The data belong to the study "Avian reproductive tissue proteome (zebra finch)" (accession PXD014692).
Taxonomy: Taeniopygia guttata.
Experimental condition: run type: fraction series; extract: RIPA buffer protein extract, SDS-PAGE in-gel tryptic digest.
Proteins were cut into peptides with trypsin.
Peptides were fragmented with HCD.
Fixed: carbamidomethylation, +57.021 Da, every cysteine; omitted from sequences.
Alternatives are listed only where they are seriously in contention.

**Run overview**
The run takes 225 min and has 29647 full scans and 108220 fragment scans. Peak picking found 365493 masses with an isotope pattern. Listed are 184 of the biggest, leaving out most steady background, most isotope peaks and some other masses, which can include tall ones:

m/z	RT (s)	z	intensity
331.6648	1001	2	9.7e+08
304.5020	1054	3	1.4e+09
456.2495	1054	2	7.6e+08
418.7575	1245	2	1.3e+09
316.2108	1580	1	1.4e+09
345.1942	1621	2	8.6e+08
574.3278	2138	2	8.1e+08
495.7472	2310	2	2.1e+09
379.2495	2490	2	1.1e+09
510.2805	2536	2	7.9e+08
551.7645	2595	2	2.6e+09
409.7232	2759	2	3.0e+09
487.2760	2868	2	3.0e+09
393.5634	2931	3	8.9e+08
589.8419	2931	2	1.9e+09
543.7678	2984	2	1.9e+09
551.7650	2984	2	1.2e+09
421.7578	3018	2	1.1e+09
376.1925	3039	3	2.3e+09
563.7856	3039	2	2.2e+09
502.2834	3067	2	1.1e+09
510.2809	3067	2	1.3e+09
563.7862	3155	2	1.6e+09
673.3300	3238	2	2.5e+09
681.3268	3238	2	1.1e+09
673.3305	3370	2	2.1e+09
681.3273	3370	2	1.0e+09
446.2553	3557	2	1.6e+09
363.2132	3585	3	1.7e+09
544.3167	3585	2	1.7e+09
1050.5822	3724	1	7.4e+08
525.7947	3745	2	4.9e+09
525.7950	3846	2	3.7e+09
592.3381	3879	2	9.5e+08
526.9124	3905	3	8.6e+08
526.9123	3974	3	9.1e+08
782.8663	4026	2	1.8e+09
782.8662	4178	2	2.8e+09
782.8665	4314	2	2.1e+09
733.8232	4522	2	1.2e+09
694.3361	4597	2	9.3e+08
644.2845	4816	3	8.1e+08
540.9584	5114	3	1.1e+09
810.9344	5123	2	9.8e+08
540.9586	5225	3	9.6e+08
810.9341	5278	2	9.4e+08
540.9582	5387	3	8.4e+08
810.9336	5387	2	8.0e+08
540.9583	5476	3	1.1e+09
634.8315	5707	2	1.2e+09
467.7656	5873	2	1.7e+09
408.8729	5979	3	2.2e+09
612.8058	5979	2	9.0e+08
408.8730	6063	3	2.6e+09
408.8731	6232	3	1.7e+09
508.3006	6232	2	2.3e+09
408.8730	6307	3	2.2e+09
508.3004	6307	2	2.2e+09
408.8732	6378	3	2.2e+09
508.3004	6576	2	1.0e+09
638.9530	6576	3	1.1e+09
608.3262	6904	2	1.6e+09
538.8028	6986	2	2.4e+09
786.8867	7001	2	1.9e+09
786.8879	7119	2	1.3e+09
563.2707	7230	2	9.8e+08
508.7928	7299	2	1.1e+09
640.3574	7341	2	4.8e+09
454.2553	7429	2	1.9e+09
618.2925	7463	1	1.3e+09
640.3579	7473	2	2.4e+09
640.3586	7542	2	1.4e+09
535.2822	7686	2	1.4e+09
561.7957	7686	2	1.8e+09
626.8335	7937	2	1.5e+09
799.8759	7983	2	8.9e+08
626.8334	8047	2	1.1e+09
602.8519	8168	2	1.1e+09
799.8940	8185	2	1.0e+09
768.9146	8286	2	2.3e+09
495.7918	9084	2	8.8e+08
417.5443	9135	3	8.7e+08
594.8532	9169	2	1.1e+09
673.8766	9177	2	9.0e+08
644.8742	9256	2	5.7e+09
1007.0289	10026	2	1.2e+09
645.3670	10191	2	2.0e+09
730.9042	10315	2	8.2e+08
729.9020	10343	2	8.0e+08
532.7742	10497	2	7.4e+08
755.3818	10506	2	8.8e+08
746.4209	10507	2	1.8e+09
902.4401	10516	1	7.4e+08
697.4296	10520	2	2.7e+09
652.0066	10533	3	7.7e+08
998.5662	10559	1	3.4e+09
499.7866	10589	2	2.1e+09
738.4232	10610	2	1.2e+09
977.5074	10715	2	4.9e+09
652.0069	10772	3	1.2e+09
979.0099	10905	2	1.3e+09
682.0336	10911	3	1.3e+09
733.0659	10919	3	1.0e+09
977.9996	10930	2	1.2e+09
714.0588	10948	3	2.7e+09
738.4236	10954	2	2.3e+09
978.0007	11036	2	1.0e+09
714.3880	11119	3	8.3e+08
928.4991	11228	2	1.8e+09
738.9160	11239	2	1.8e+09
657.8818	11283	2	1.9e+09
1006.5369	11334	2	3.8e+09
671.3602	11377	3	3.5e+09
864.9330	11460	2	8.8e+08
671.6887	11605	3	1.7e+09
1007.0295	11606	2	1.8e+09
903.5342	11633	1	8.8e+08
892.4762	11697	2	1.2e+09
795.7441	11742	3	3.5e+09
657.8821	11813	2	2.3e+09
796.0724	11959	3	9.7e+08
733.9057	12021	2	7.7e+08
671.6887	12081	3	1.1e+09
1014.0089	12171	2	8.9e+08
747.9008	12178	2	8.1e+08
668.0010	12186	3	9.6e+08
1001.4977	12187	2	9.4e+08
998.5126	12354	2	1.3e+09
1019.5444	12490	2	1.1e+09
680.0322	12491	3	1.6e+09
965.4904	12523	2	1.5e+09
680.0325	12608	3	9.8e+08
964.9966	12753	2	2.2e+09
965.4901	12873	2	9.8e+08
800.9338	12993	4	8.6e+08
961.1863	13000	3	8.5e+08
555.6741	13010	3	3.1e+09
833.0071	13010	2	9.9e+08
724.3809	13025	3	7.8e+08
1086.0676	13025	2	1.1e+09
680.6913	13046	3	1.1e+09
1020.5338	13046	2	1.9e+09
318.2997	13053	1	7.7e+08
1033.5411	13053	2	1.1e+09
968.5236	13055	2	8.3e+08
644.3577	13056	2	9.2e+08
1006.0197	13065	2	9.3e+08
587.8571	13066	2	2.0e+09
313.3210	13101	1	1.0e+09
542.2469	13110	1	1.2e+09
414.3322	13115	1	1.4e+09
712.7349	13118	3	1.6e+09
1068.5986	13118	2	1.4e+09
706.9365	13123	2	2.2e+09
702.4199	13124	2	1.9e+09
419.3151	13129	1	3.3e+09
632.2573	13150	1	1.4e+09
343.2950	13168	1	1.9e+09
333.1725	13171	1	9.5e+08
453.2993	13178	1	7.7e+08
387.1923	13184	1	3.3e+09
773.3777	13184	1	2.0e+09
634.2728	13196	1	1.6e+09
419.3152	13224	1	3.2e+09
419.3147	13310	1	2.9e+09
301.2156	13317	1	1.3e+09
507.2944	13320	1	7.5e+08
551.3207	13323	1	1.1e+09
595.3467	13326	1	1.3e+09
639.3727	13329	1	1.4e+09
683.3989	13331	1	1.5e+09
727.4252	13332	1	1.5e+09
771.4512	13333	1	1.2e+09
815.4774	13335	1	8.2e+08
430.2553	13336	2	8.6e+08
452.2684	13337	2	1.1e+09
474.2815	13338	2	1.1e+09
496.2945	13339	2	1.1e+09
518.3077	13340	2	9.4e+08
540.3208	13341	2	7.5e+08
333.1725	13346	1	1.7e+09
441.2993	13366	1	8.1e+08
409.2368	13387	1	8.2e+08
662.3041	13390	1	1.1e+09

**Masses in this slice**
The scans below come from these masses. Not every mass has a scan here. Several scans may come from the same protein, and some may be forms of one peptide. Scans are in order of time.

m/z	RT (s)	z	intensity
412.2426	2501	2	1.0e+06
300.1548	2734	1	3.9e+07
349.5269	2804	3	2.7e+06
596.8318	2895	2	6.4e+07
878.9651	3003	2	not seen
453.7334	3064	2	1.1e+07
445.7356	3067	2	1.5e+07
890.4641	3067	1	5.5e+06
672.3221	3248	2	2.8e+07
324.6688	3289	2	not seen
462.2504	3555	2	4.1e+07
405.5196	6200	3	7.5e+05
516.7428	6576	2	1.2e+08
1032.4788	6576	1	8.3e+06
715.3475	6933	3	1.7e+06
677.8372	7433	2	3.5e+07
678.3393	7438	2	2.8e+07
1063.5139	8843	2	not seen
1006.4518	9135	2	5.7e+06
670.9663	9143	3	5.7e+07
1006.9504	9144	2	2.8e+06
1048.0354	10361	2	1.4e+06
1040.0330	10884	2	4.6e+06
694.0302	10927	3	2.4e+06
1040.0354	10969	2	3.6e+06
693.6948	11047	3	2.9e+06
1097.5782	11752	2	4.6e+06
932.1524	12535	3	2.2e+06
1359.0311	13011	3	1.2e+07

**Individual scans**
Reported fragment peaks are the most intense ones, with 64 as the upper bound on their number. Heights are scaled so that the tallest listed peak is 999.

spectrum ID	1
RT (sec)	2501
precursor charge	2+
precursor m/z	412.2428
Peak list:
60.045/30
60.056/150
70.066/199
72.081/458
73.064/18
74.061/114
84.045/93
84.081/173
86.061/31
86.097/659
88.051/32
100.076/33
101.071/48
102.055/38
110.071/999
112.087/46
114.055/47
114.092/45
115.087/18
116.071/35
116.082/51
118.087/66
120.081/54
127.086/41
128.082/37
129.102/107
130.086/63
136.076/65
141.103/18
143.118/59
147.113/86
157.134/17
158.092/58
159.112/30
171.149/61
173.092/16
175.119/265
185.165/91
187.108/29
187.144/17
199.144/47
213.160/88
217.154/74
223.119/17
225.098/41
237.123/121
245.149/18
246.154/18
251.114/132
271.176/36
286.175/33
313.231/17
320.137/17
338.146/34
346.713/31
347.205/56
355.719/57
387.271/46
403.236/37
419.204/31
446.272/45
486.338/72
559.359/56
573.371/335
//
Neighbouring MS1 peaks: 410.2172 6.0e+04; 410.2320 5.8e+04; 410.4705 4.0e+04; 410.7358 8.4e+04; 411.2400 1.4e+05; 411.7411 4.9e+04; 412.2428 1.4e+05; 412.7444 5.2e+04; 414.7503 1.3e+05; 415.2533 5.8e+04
Rank 1: (ac)-AHSVVLR
Confidence in the match: moderate, 65%
Protein: PDZ and LIM domain protein 4 (PDLIM4, H0YSZ9), if the peptide is right
Peak labels: Imm-S at 60.045, Imm-V at 72.081, a1 at 86.061, Imm-L/I at 86.097, Imm-H at 110.071, Imm-R-NH3 at 112.087, b1 at 114.055, y1-NH3 at 158.092, internal-SV-CO at 159.112, internal-VV-CO at 171.149, y1 at 175.119, internal-VL-CO at 185.165, internal-SV at 187.108, internal-VV at 199.144, internal-VL at 213.160, a2 at 223.119, internal-HS at 225.098, b2 at 251.114, y2-NH3 at 271.176, internal-SVV at 286.175, b3-H2O at 320.137, b3 at 338.146, y6-H2O²⁺ at 346.713, y6-NH3²⁺ at 347.205, y6²⁺ at 355.719, y3 at 387.271, precursor-H2O²⁺ at 403.236, b4-H2O at 419.204, y4 at 486.338, y5 at 573.371

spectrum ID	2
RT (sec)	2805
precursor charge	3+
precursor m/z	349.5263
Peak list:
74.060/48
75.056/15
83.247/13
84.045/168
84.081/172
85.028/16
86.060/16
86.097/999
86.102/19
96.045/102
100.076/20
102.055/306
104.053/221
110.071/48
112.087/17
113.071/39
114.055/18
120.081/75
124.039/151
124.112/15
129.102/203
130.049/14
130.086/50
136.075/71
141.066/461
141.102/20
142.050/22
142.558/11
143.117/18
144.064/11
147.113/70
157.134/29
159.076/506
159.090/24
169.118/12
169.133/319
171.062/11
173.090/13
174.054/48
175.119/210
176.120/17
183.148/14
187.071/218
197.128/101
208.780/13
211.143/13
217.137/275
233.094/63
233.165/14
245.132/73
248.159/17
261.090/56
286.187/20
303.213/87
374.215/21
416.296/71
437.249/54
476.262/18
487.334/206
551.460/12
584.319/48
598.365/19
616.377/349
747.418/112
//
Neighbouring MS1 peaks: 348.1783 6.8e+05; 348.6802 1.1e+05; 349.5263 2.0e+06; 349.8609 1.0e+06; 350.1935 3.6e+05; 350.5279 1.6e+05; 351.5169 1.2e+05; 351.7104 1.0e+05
Rank 1: GELMEAIKR
Confidence in the match: very high, 99%
Protein: Superoxide dismutase (B5KFS8)
Peak labels: Imm-E-H2O at 84.045, Imm-K-NH3 at 84.081, Imm-L/I at 86.097, Imm-E at 102.055, Imm-M at 104.053, Imm-R-NH3 at 112.087, a2 at 159.076, y1 at 175.119, b2 at 187.071, internal-LM-CO at 217.137, internal-ME-CO at 233.094, internal-LM at 245.132, internal-ME at 261.090, y2-NH3 at 286.187, y2 at 303.213, y6²⁺ at 374.215, y3 at 416.296, y4 at 487.334, y5-H2O at 598.365, y5 at 616.377, y6 at 747.418

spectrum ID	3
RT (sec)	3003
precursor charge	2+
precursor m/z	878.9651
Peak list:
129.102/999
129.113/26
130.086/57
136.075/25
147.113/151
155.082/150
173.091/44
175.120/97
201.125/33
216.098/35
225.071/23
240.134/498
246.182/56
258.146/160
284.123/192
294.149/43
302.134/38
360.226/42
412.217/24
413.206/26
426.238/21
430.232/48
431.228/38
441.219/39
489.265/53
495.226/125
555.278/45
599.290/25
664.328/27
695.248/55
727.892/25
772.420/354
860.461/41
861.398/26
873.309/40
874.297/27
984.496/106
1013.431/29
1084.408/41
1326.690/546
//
Rank 1: ATEKPGSALEPSVENVK selected as M+1
Confidence in the match: very high, 99%
Protein: Amino acid transporter heavy chain SLC3A1 (SLC3A1, A0A674GZ50)
Peak labels: y1-H2O at 129.102, y1-NH3 at 130.086, y1 at 147.113, b2-H2O at 155.082, b2 at 173.091, internal-GSA at 216.098, internal-EK-H2O at 240.134, y2 at 246.182, internal-EK at 258.146, b3-H2O at 284.123, b3 at 302.134, y3 at 360.226, b4-H2O at 412.217, b4-NH3 at 413.206, b4 at 430.232, y4 at 489.265, internal-PGSALE at 555.278, y14²⁺ at 727.892, y7 at 772.420, b10 at 984.496, y13 at 1326.690

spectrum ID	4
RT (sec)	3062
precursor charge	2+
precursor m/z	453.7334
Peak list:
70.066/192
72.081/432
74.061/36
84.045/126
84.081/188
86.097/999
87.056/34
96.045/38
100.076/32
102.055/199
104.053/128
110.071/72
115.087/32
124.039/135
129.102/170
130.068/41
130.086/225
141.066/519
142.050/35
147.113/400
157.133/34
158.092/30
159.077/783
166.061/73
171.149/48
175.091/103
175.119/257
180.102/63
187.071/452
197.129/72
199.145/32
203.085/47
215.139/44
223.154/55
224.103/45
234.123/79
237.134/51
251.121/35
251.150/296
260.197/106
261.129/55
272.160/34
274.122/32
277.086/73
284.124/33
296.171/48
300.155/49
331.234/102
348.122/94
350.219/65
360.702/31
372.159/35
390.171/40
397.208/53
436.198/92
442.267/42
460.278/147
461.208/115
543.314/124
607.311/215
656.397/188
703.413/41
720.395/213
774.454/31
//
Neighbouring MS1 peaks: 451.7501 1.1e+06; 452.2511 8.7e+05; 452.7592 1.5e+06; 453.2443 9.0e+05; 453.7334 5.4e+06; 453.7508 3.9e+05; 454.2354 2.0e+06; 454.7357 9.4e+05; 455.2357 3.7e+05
Rank 1: GELM(ox)EAIK
Confidence in the match: very high, 99%
Protein: Superoxide dismutase (B5KFS8)
Peak labels: Imm-E-H2O at 84.045, Imm-K-NH3 at 84.081, Imm-L/I at 86.097, Imm-E at 102.055, Imm-M at 104.053, y1-H2O at 129.102, y1-NH3 at 130.086, y1 at 147.113, a2 at 159.077, b2 at 187.071, y2 at 260.197, internal-LM(ox) at 261.129, a3 at 272.160, internal-M(ox)E at 277.086, b3 at 300.155, y3 at 331.234, internal-M(ox)EA at 348.122, y6²⁺ at 360.702, internal-ELM(ox)-H2O at 372.159, internal-ELM(ox) at 390.171, y4-H2O at 442.267, y4 at 460.278, internal-LM(ox)EA at 461.208, y5-CH4SO at 543.314, y5 at 607.311, y6-CH4SO at 656.397, y6 at 720.395

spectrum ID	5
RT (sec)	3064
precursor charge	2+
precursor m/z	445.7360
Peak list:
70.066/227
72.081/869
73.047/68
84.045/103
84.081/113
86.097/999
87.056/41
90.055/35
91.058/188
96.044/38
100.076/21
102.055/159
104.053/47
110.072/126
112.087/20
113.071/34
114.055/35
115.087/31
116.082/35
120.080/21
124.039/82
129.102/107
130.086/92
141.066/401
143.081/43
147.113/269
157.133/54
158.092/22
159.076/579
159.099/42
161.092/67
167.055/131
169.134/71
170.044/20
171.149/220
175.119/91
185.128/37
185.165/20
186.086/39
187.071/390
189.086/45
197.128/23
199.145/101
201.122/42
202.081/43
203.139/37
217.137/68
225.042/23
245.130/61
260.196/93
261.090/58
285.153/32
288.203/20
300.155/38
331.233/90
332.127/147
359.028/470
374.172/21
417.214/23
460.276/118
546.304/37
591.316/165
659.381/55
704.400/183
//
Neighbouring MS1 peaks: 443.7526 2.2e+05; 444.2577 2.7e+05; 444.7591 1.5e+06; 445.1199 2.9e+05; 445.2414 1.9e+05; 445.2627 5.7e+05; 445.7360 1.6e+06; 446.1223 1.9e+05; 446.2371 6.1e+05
Relative to scan 4, the neutral mass is about 15.99 Da lighter. Recurring here: scan 4's b2, b3, y1, y2, y3 and y4. Moved by the same mass: that scan's y5 to 591.316, y6 to 704.400.
Rank 1: GELMEAIK
Confidence in the match: very high, 99%
Protein: Superoxide dismutase (B5KFS8)
Peak labels: Imm-E-H2O at 84.045, Imm-K-NH3 at 84.081, Imm-L/I at 86.097, Imm-E at 102.055, Imm-M at 104.053, y1-H2O at 129.102, y1-NH3 at 130.086, y1 at 147.113, a2 at 159.076, b2 at 187.071, y2 at 260.196, b3 at 300.155, y3 at 331.233, internal-MEA at 332.127, internal-ELM at 374.172, y4 at 460.276, y5 at 591.316, y6 at 704.400

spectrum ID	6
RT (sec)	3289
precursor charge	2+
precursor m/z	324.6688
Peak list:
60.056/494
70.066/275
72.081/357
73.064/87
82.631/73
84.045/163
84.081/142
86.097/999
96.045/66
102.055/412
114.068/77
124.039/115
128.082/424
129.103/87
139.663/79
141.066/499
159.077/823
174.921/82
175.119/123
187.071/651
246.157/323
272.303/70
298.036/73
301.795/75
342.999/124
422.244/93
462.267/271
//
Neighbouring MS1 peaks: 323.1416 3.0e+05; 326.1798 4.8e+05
Rank 1: TSGGQAK
Confidence in the match: low, 45%
Protein: Homeobox A6 (HOXA6, H0YXH4), if the peptide is right
Peak labels: Imm-Q-NH3 at 84.045, Imm-K-NH3 at 84.081, y1-H2O at 129.103

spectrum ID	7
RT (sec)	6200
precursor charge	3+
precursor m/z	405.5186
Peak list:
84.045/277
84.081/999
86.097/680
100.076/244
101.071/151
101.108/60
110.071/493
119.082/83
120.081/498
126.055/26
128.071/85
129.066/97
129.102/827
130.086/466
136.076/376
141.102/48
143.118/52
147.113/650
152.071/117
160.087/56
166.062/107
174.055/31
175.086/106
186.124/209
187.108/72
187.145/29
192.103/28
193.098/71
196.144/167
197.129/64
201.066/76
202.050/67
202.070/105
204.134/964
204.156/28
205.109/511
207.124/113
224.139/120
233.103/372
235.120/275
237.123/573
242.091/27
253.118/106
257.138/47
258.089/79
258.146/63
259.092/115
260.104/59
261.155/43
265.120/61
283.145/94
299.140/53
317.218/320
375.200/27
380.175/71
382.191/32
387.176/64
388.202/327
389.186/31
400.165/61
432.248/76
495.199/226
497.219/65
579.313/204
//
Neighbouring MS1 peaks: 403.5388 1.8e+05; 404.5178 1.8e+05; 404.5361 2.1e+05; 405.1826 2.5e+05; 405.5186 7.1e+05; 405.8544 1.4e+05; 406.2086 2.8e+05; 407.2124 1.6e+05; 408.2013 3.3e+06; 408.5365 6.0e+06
Rank 1: QCYFHQFGK
Confidence in the match: high, 85%
Protein: Amino acid transporter heavy chain SLC3A1 (SLC3A1, A0A674GZ50)
Peak labels: Imm-Q-NH3 at 84.045, Imm-K-NH3 at 84.081, a1 at 101.071, Imm-K at 101.108, Imm-H at 110.071, Imm-F at 120.081, y1-H2O at 129.102, y1-NH3 at 130.086, Imm-Y at 136.076, y1 at 147.113, y2-H2O at 186.124, y2-NH3 at 187.108, y2 at 204.134, y6²⁺ at 382.191

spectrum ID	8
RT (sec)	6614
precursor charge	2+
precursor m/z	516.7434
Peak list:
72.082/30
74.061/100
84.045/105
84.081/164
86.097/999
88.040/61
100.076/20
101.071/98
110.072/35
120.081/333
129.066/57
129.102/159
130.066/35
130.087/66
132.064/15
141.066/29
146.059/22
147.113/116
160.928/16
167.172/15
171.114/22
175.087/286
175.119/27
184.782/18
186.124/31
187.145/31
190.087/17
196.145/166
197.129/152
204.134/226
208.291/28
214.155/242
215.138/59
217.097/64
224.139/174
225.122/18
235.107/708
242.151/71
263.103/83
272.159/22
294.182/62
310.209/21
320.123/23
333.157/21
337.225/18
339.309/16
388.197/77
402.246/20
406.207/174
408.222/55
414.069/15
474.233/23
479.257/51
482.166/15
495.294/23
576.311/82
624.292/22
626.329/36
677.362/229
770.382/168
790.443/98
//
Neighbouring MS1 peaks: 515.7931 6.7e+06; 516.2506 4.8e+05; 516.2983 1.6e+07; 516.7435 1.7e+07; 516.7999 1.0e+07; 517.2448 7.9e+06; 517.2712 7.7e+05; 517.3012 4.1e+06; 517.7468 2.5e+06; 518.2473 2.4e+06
Rank 1: DFGSFANFK
Confidence in the match: very high, 99%
Protein: Superoxide dismutase (B5KFS8)
Peak labels: Imm-K-NH3 at 84.081, a1 at 88.040, Imm-F at 120.081, y1-H2O at 129.102, y1-NH3 at 130.087, y1 at 147.113, a2 at 235.107, b2 at 263.103, y2 at 294.182, b3 at 320.123, internal-FAN at 333.157, y3 at 408.222, y4 at 479.257, y5 at 626.329, y7 at 770.382

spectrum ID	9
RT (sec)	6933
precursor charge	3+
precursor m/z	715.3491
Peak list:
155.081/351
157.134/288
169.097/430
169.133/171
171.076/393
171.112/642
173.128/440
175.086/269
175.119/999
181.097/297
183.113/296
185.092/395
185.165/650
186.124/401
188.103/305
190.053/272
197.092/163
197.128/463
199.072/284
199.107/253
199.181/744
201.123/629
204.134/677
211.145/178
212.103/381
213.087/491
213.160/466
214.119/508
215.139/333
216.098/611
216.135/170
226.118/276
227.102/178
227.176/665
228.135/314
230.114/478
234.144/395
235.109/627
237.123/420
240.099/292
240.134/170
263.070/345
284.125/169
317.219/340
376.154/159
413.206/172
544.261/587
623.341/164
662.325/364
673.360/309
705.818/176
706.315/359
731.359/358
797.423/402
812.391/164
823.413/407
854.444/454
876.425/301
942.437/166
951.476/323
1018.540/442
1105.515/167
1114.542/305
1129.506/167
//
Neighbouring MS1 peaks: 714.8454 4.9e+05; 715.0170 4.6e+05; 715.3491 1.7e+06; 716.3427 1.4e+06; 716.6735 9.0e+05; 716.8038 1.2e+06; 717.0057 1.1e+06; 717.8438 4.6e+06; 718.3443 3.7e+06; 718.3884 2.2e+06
Rank 1: QTTVANSQQAYQEAFEISK selected as M+1
Confidence in the match: high, 90%
Protein: Tyrosine 3-monooxygenase/tryptophan 5-monooxygenase activation protein beta (YWHAB, H0Z417)
Peak labels: b2-H2O at 212.103, b2-NH3 at 213.087, y2-H2O at 216.135, b2 at 230.114, y2 at 234.144, b4-NH3 at 413.206, y5 at 623.341, b8-H2O at 812.391, y7 at 823.413, y8 at 951.476, y9 at 1114.542

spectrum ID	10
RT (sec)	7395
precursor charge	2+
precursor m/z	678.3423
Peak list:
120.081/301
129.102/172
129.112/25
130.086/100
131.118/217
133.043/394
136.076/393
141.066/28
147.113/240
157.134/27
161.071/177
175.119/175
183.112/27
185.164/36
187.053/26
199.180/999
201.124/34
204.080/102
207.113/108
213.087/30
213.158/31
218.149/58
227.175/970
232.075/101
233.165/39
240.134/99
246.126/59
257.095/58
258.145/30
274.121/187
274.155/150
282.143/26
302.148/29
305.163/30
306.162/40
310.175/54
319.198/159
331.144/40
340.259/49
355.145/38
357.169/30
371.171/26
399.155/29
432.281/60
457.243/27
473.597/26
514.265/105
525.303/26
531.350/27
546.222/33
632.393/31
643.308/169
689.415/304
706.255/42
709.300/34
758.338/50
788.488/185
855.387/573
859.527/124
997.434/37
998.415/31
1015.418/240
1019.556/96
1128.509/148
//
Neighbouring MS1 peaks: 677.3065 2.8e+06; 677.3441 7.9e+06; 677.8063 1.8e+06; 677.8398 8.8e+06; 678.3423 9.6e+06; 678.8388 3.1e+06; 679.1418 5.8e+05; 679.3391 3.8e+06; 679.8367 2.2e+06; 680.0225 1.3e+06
Rank 1: LLICPDEGFYK selected as M+1
Confidence in the match: very high, 99%
Protein: NEDD8-conjugating enzyme UBC12 (A0A674GUJ9)
Peak labels: Imm-F at 120.081, y1-H2O at 129.102, y1-NH3 at 130.086, Imm-C(cam) at 133.043, Imm-Y at 136.076, y1 at 147.113, a2 at 199.180, internal-PD at 213.087, b2 at 227.175, internal-IC-CO at 246.126, internal-IC at 274.121, y2 at 310.175, b3 at 340.259, y3 at 457.243, y4 at 514.265, internal-PDEGF at 546.222, y5 at 643.308, y6 at 758.338, y7 at 855.387, y8 at 1015.418, y9 at 1128.509

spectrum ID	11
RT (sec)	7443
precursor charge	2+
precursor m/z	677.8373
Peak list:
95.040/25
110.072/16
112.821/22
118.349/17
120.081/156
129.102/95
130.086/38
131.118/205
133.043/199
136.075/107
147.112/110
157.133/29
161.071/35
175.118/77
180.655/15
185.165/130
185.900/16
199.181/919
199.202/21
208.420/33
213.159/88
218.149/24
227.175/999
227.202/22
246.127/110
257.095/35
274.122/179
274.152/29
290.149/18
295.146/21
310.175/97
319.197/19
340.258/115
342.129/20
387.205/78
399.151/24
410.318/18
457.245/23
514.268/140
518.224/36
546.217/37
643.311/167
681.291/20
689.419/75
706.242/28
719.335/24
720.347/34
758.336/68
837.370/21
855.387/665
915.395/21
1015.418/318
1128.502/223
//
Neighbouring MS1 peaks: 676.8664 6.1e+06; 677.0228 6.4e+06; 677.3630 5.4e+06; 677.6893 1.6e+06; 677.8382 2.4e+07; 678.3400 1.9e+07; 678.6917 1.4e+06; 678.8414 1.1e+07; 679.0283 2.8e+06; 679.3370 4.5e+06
Rank 1: LLICPDEGFYK
Confidence in the match: very high, 99%
Protein: NEDD8-conjugating enzyme UBC12 (A0A674GUJ9)
Peak labels: Imm-F at 120.081, y1-H2O at 129.102, y1-NH3 at 130.086, Imm-C(cam) at 133.043, Imm-Y at 136.075, y1 at 147.112, a2 at 199.181, b2 at 227.175, internal-IC-CO at 246.127, internal-IC at 274.122, y2 at 310.175, b3 at 340.258, internal-PDE at 342.129, internal-LIC at 387.205, internal-PDEG at 399.151, y3 at 457.245, y4 at 514.268, internal-PDEGF at 546.217, y5 at 643.311, y6 at 758.336, y7-H2O at 837.370, y7 at 855.387, y8 at 1015.418, y9 at 1128.502

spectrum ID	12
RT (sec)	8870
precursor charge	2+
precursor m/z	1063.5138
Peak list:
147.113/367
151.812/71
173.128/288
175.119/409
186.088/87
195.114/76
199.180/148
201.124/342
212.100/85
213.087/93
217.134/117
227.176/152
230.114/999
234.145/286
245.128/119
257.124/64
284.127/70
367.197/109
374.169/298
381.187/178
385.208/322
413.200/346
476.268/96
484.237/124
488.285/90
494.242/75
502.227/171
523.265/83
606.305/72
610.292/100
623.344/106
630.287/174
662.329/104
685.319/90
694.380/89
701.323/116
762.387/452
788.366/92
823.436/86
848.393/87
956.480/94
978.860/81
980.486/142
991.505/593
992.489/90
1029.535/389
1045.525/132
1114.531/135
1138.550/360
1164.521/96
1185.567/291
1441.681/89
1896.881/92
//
Rank 1: (pyro)-QTTVANSQQAYQEAFEISK
Confidence in the match: high, 90%
Protein: Tyrosine 3-monooxygenase/tryptophan 5-monooxygenase activation protein beta (YWHAB, H0Z417)
Peak labels: y1 at 147.113, b2 at 213.087, y2 at 234.145, a4 at 385.208, b4 at 413.200, y4 at 476.268, b5 at 484.237, y5-NH3 at 606.305, y5 at 623.344, b7 at 685.319, y6 at 694.380, y7 at 823.436, y15-H2O²⁺ at 848.393, y9 at 1114.531, y10 at 1185.567, y12 at 1441.681, y17-NH3 at 1896.881

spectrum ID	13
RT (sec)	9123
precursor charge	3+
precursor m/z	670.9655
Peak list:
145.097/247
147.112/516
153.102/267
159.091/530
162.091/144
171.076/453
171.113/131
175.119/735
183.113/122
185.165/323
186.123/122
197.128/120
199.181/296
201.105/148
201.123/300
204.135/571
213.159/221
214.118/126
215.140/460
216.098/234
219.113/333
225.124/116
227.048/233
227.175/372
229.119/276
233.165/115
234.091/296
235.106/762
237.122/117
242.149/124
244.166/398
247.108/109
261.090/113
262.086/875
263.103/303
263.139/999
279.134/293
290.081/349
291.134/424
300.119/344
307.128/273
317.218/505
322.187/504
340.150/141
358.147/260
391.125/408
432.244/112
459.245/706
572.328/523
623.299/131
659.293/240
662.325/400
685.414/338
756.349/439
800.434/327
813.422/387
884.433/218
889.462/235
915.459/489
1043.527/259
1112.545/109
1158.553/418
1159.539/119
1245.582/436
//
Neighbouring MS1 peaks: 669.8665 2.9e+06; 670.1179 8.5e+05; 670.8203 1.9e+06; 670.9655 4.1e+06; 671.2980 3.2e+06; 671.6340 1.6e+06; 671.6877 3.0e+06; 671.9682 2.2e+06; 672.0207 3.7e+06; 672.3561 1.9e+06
Rank 1: TCEIDFSDQDDLLHFR
Confidence in the match: very high, 99%
Protein: NEDD8-conjugating enzyme UBC12 (A0A674GUJ9)
Peak labels: y1 at 175.119, a2 at 234.091, b2 at 262.086, y2 at 322.187, b3 at 391.125, y3 at 459.245, y4 at 572.328, y10²⁺ at 623.299, y5 at 685.414, y6 at 800.434, y7 at 915.459, y8 at 1043.527, y9 at 1158.553, y10 at 1245.582

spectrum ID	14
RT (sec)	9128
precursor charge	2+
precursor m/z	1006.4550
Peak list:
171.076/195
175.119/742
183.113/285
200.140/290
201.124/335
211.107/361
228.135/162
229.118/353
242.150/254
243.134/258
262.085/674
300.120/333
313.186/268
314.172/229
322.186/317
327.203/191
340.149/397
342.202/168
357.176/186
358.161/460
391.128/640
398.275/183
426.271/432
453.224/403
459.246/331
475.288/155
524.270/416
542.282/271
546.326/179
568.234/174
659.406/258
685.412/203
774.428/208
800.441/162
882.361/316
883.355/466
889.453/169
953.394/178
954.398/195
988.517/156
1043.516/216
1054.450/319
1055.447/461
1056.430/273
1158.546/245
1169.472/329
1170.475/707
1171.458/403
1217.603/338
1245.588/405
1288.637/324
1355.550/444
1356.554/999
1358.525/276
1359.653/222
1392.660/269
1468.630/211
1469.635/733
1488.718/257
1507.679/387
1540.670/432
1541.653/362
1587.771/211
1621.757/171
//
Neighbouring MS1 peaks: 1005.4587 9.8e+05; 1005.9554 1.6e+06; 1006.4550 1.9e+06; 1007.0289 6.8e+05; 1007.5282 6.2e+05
Rank 1: TCEIDFSDQDDLLHFR selected as M+1
Confidence in the match: very high, 99%
Protein: NEDD8-conjugating enzyme UBC12 (A0A674GUJ9)
Peak labels: y1 at 175.119, b2 at 262.085, y2 at 322.186, internal-EID-H2O at 340.149, internal-DLL at 342.202, internal-EID at 358.161, b3 at 391.128, y3 at 459.246, y5 at 685.412, y6 at 800.441, y8 at 1043.516, y9 at 1158.546, y10 at 1245.588, y11 at 1392.660, y12 at 1507.679

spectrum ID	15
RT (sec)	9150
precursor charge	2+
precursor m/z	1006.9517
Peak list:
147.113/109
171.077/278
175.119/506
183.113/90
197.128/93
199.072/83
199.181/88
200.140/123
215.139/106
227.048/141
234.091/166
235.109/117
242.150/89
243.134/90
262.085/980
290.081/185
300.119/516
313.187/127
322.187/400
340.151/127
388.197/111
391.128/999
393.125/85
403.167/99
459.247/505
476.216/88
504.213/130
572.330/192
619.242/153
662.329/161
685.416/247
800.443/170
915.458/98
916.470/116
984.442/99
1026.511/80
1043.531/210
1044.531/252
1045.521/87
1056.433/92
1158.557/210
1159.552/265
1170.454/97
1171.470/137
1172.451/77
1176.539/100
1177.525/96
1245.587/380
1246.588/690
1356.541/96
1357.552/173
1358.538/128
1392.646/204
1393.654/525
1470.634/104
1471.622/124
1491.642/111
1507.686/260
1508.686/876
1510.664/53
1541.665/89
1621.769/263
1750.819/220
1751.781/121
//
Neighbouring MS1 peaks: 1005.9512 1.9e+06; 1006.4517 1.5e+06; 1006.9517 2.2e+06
Rank 1: TCEIDFSDQDDLLHFR selected as M+2
Confidence in the match: very high, 99%
Protein: NEDD8-conjugating enzyme UBC12 (A0A674GUJ9)
Peak labels: y1 at 175.119, internal-EI-CO at 215.139, a2 at 234.091, internal-FS at 235.109, internal-EI at 243.134, b2 at 262.085, internal-CE at 290.081, y2 at 322.187, b3 at 391.128, internal-CEI at 403.167, y3 at 459.247, a4 at 476.216, b4 at 504.213, y4 at 572.330, b5 at 619.242, y5 at 685.416, y6 at 800.443, y7 at 915.458, y8-NH3 at 1026.511, y8 at 1043.531, y8 M+1 at 1044.531, y9 at 1158.557, y9 M+1 at 1159.552, y10 at 1245.587, y10 M+1 at 1246.588, y11 at 1392.646, y11 M+1 at 1393.654, y12 at 1507.686, y12 M+1 at 1508.686

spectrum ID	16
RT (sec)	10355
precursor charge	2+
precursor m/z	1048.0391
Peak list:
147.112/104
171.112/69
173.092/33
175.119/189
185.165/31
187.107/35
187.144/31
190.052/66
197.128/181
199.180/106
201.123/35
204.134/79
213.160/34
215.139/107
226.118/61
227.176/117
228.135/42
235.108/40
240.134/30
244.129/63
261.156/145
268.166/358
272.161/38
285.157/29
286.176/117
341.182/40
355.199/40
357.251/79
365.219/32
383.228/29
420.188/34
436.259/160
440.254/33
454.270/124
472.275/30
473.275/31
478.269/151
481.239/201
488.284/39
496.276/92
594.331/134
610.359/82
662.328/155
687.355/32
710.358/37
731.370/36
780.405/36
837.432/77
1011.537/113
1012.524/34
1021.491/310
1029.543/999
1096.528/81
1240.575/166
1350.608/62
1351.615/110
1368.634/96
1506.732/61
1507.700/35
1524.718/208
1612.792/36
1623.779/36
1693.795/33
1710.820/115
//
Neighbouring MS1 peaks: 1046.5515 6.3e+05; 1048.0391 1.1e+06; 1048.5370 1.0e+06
Rank 1: LTAVSVGVQGSGW(ox)GWLGYNK
Confidence in the match: moderate, 75%
Protein: Superoxide dismutase (B5KFS8), if the peptide is right
Peak labels: y1 at 147.112, internal-AV at 171.112, internal-TA at 173.092, internal-VS at 187.107, a2 at 187.144, b2-H2O at 197.128, b2 at 215.139, internal-VQ at 228.135, y2-NH3 at 244.129, y2 at 261.156, b3-H2O at 268.166, internal-TAV at 272.161, internal-GVQ at 285.157, b3 at 286.176, b5-H2O at 454.270, b5 at 472.275, y4 at 481.239, y5 at 594.331, b7-H2O at 610.359, y6 at 780.405, y7 at 837.432, y9 at 1096.528, y11 at 1240.575, y12-H2O at 1350.608, y12-NH3 at 1351.615, y12 at 1368.634, y14-H2O at 1506.732, y14-NH3 at 1507.700, y14 at 1524.718, y15 at 1623.779, y16-NH3 at 1693.795, y16 at 1710.820

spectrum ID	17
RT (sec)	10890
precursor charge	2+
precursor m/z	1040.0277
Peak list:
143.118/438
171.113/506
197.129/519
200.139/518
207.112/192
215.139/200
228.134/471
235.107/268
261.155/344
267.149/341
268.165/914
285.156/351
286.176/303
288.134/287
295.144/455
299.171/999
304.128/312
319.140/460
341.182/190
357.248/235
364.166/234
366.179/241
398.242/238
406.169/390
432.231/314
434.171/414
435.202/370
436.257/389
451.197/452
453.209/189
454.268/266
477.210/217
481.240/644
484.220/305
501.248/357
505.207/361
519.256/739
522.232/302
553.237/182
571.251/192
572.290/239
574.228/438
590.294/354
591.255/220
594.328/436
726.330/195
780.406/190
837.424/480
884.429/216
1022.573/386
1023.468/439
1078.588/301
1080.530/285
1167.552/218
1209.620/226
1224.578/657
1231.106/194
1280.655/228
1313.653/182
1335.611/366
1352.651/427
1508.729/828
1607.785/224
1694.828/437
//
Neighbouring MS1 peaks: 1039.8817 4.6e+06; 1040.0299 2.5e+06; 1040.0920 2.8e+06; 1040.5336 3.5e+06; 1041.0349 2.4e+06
Rank 1: LTAVSVGVQGSGWGWLGYNK
Confidence in the match: high, 90%
Protein: Superoxide dismutase (B5KFS8)
Peak labels: b2-H2O at 197.129, b2 at 215.139, y2 at 261.155, b3-H2O at 268.165, internal-GVQ at 285.156, b3 at 286.176, b5-H2O at 454.268, y4 at 481.240, y5 at 594.328, y6 at 780.406, y7 at 837.424, y9 at 1080.530, y10 at 1167.552, y11 at 1224.578, y12-NH3 at 1335.611, y12 at 1352.651, y14 at 1508.729, y15 at 1607.785, y16 at 1694.828

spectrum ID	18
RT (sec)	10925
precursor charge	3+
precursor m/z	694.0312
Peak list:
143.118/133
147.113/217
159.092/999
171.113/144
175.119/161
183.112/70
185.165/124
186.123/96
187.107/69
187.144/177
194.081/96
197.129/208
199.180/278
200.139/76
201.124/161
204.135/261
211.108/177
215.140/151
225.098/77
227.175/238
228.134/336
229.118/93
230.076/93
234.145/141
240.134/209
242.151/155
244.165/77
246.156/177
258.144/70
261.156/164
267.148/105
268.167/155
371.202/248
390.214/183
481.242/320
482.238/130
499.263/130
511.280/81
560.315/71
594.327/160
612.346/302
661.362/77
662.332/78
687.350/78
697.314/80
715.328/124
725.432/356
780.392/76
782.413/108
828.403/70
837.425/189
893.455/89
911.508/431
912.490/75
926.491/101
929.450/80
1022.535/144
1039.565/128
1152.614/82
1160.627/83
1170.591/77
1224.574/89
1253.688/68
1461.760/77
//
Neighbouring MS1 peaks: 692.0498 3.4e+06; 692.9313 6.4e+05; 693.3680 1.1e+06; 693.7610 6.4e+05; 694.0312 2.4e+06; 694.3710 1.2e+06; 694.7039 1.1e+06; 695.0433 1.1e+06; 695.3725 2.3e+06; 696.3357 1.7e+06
Rank 1: LTAVSVGVQGSGWGWLGYNK selected as M+1
Confidence in the match: high, 90%
Protein: Superoxide dismutase (B5KFS8)
Peak labels: y1 at 147.113, Imm-W at 159.092, a2 at 187.144, b2-H2O at 197.129, b2 at 215.140, internal-AVS-H2O at 240.134, internal-AVS at 258.144, y2 at 261.156, b3-H2O at 268.167, y4 at 481.242, y5 at 594.327, y6 at 780.392, y7 at 837.425, y11 at 1224.574

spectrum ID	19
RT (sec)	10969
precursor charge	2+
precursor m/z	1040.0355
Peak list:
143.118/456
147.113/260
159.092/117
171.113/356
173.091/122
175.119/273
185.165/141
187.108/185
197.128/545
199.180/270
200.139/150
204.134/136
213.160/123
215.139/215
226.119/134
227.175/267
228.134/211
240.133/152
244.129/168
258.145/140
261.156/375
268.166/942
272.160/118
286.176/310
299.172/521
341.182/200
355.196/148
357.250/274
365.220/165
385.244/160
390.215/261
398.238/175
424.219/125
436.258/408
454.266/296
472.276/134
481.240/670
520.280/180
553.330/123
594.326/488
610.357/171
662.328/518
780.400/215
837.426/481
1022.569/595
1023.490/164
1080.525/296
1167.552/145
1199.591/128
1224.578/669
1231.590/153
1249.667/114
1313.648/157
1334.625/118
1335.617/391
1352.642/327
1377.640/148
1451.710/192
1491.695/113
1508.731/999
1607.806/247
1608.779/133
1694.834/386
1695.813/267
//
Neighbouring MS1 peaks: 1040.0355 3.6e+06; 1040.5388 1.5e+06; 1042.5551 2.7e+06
Same precursor as scan 17. Shared peaks include scan 17's y7, y9, y10, y11, y12, y14, y15 and y16.
Rank 1: LTAVSVGVQGSGWGWLGYNK
Confidence in the match: very high, 99%
Protein: Superoxide dismutase (B5KFS8)
Peak labels: internal-AV-CO at 143.118, y1 at 147.113, Imm-W at 159.092, internal-AV at 171.113, internal-TA at 173.091, internal-VS at 187.108, b2-H2O at 197.128, internal-VQ-CO at 200.139, b2 at 215.139, internal-VQ at 228.134, internal-AVS-H2O at 240.133, y2-NH3 at 244.129, internal-AVS at 258.145, y2 at 261.156, b3-H2O at 268.166, internal-TAV at 272.160, b3 at 286.176, a4 at 357.250, b4 at 385.244, y3 at 424.219, b5-H2O at 454.266, b5 at 472.276, y4 at 481.240, b6-H2O at 553.330, y5 at 594.326, b7-H2O at 610.357, y6 at 780.400, y7 at 837.426, y9 at 1080.525, y10 at 1167.552, y11 at 1224.578, y12-H2O at 1334.625, y12-NH3 at 1335.617, y12 at 1352.642, y13 at 1451.710, y14-NH3 at 1491.695, y14 at 1508.731, y15 at 1607.806, y16 at 1694.834

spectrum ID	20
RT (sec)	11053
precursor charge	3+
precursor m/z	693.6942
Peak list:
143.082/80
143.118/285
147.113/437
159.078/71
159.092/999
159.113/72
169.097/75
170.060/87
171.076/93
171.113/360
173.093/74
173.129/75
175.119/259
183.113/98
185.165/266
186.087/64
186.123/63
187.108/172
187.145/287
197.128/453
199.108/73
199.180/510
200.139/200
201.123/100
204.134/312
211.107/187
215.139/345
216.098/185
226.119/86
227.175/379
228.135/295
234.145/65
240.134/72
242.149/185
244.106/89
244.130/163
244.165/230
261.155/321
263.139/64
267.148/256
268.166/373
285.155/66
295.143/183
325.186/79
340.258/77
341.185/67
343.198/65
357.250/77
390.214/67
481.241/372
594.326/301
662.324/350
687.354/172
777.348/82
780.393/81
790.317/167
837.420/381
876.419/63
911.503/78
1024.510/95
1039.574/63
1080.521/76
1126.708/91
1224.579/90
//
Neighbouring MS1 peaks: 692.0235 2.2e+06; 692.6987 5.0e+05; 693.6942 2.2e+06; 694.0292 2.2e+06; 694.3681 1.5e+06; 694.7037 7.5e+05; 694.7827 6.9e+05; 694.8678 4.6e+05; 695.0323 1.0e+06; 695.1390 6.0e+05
Same neutral mass as scan 19, at another charge. Shared peaks include scan 19's y1, y2, y4, y5, y6, y7, y9 and y11.
Rank 1: LTAVSVGVQGSGWGWLGYNK
Confidence in the match: high, 90%
Protein: Superoxide dismutase (B5KFS8)
Peak labels: y1 at 147.113, Imm-W at 159.092, a2 at 187.145, b2-H2O at 197.128, b2 at 215.139, y2-NH3 at 244.130, y2 at 261.155, b3-H2O at 268.166, internal-GVQ at 285.155, internal-VSVG at 343.198, y4 at 481.241, y5 at 594.326, y6 at 780.393, y7 at 837.420, y9 at 1080.521, y11 at 1224.579

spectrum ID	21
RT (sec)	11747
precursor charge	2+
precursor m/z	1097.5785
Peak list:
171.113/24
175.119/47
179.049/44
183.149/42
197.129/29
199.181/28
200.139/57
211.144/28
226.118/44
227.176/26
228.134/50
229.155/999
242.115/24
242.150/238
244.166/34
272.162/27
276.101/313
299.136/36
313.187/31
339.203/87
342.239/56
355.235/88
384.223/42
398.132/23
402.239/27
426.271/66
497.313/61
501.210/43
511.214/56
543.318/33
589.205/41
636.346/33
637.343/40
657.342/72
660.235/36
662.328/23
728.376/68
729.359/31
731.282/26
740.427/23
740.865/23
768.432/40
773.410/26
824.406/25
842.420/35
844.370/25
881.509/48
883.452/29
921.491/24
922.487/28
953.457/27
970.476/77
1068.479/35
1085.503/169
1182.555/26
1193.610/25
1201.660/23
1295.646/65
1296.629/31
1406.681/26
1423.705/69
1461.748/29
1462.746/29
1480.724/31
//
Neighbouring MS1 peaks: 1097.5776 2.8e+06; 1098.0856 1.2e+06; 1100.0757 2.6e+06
Rank 1: LQIAACANQDPLQGTTGLIPL
Confidence in the match: very high, 99%
Protein: Superoxide dismutase (B5KFS8)
Peak labels: internal-GL at 171.113, internal-LI-CO at 199.181, y2-H2O at 211.144, internal-LI at 227.176, y2 at 229.155, b2 at 242.150, internal-TGL at 272.162, internal-QIA at 313.187, internal-PLQ at 339.203, y3 at 342.239, b3 at 355.235, internal-QIAA at 384.223, b4 at 426.271, b5 at 497.313, b6 at 657.342, b7 at 728.376, b8-H2O at 824.406, b8 at 842.420, y9-H2O at 881.509, b9-NH3 at 953.457, b9 at 970.476, b10-NH3 at 1068.479, b10 at 1085.503, b11 at 1182.555, b12 at 1295.646, b13-NH3 at 1406.681, b13 at 1423.705, b14 at 1480.724

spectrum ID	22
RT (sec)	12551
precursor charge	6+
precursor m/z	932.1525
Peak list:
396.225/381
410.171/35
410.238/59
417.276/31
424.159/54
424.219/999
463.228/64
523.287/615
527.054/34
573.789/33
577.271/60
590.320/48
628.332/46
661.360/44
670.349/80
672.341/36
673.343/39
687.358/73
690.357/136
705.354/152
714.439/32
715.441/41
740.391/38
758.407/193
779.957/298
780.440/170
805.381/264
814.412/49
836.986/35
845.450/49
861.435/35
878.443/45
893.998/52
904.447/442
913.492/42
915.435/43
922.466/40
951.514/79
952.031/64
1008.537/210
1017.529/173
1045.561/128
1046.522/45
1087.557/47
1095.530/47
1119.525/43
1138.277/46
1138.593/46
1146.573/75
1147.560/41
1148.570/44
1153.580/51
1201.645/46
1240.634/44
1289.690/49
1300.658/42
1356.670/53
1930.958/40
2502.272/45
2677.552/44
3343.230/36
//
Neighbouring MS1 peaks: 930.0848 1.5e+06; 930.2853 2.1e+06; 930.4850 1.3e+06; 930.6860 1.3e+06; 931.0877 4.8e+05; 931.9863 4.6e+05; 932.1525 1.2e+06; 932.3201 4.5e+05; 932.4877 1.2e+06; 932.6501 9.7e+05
Rank 1: no confident match

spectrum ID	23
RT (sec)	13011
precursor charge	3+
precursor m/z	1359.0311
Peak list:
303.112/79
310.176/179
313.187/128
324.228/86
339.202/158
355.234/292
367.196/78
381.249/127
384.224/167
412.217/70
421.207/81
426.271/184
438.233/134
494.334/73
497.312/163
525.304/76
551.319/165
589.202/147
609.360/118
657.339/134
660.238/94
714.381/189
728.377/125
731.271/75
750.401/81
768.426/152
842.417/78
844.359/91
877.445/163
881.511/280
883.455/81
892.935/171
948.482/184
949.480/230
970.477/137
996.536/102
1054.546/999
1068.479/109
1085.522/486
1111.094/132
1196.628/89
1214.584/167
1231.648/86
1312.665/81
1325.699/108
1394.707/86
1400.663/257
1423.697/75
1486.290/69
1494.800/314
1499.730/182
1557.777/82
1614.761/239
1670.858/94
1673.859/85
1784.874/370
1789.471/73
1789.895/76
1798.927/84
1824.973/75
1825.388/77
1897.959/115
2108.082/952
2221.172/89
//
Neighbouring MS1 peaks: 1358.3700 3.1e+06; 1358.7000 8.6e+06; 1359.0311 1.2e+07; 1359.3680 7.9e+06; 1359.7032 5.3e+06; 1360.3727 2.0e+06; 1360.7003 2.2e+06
Rank 1: LQIAACANQDPLQGTTGLIPLLGIDVWEHAYYLQYK selected as M+2
Confidence in the match: high, 95%
Protein: Superoxide dismutase (B5KFS8)
Peak labels: internal-AAC at 303.112, y2 at 310.176, internal-QIA at 313.187, internal-LIP at 324.228, internal-PLQ at 339.202, b3 at 355.234, internal-GLIP at 381.249, internal-QIAA at 384.224, y3-NH3 at 421.207, b4 at 426.271, y3 at 438.233, internal-PLLGI at 494.334, b5 at 497.312, y4 at 551.319, internal-PLLGID at 609.360, b6 at 657.339, y5 at 714.381, b7 at 728.377, b8 at 842.417, y6 at 877.445, y14²⁺ at 892.935, y7 at 948.482, y15²⁺ at 949.480, b9 at 970.477, y17²⁺ at 1054.546, b10-NH3 at 1068.479, y18²⁺ at 1111.094, y9 at 1214.584, y23²⁺ at 1325.699, y10 at 1400.663, b13 at 1423.697, y26-NH3²⁺ at 1486.290, y26²⁺ at 1494.800, y11 at 1499.730, y12 at 1614.761, y14 at 1784.874, y15 at 1897.959, y17 at 2108.082, y18 at 2221.172

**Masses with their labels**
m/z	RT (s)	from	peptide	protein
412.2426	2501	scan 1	(ac)-AHSVVLR (uncertain)	PDLIM4, if the peptide is right
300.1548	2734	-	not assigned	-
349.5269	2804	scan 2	GELMEAIKR	Superoxide dismutase (B5KFS8)
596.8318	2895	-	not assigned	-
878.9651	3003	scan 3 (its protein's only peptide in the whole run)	ATEKPGSALEPSVENVK selected as M+1	SLC3A1 (rests on one peptide)
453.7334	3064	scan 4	GELM(ox)EAIK	Superoxide dismutase (B5KFS8)
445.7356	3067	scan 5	GELMEAIK	Superoxide dismutase (B5KFS8)
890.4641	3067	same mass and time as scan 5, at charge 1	GELMEAIK	Superoxide dismutase (B5KFS8)
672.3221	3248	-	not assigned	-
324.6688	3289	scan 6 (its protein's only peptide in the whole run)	TSGGQAK (only a guess)	HOXA6, if the peptide is right (rests on one peptide)
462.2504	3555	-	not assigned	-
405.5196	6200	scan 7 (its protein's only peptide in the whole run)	QCYFHQFGK	SLC3A1 (rests on one peptide)
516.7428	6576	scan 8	DFGSFANFK	Superoxide dismutase (B5KFS8)
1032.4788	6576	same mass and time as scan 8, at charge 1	DFGSFANFK	Superoxide dismutase (B5KFS8)
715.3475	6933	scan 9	QTTVANSQQAYQEAFEISK selected as M+1	YWHAB
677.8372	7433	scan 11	LLICPDEGFYK	NEDD8-conjugating enzyme UBC12 (A0A674GUJ9)
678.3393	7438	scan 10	LLICPDEGFYK selected as M+1	NEDD8-conjugating enzyme UBC12 (A0A674GUJ9)
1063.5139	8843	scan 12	(pyro)-QTTVANSQQAYQEAFEISK	YWHAB
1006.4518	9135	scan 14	TCEIDFSDQDDLLHFR selected as M+1	NEDD8-conjugating enzyme UBC12 (A0A674GUJ9)
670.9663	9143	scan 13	TCEIDFSDQDDLLHFR	NEDD8-conjugating enzyme UBC12 (A0A674GUJ9)
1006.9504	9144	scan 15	TCEIDFSDQDDLLHFR selected as M+2	NEDD8-conjugating enzyme UBC12 (A0A674GUJ9)
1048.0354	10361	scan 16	LTAVSVGVQGSGW(ox)GWLGYNK (uncertain)	Superoxide dismutase (B5KFS8), if the peptide is right
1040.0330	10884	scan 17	LTAVSVGVQGSGWGWLGYNK	Superoxide dismutase (B5KFS8)
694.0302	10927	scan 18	LTAVSVGVQGSGWGWLGYNK selected as M+1	Superoxide dismutase (B5KFS8)
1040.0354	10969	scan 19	LTAVSVGVQGSGWGWLGYNK	Superoxide dismutase (B5KFS8)
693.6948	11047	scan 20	LTAVSVGVQGSGWGWLGYNK	Superoxide dismutase (B5KFS8)
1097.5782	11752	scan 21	LQIAACANQDPLQGTTGLIPL	Superoxide dismutase (B5KFS8)
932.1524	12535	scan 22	not assigned	-
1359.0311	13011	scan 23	LQIAACANQDPLQGTTGLIPLLGIDVWEHAYYLQYK selected as M+2	Superoxide dismutase (B5KFS8)

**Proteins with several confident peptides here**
- Scans 2, 4, 5, 8, 17, 18, 19, 20, 21 and 23: 6 peptides of Superoxide dismutase (B5KFS8). These scans cover residues 117-134, 137-156 and 161-196 of its 251 residues. Scan 16 may belong here too.
- Scans 3 and 7: 2 peptides of Amino acid transporter heavy chain SLC3A1 (SLC3A1, A0A674GZ50). These scans cover residues 87-103 and 663-671 of its 1070 residues.
- Scans 10, 11, 13, 14 and 15: 2 peptides of NEDD8-conjugating enzyme UBC12 (A0A674GUJ9). These scans cover residues 335-361 of its 487 residues.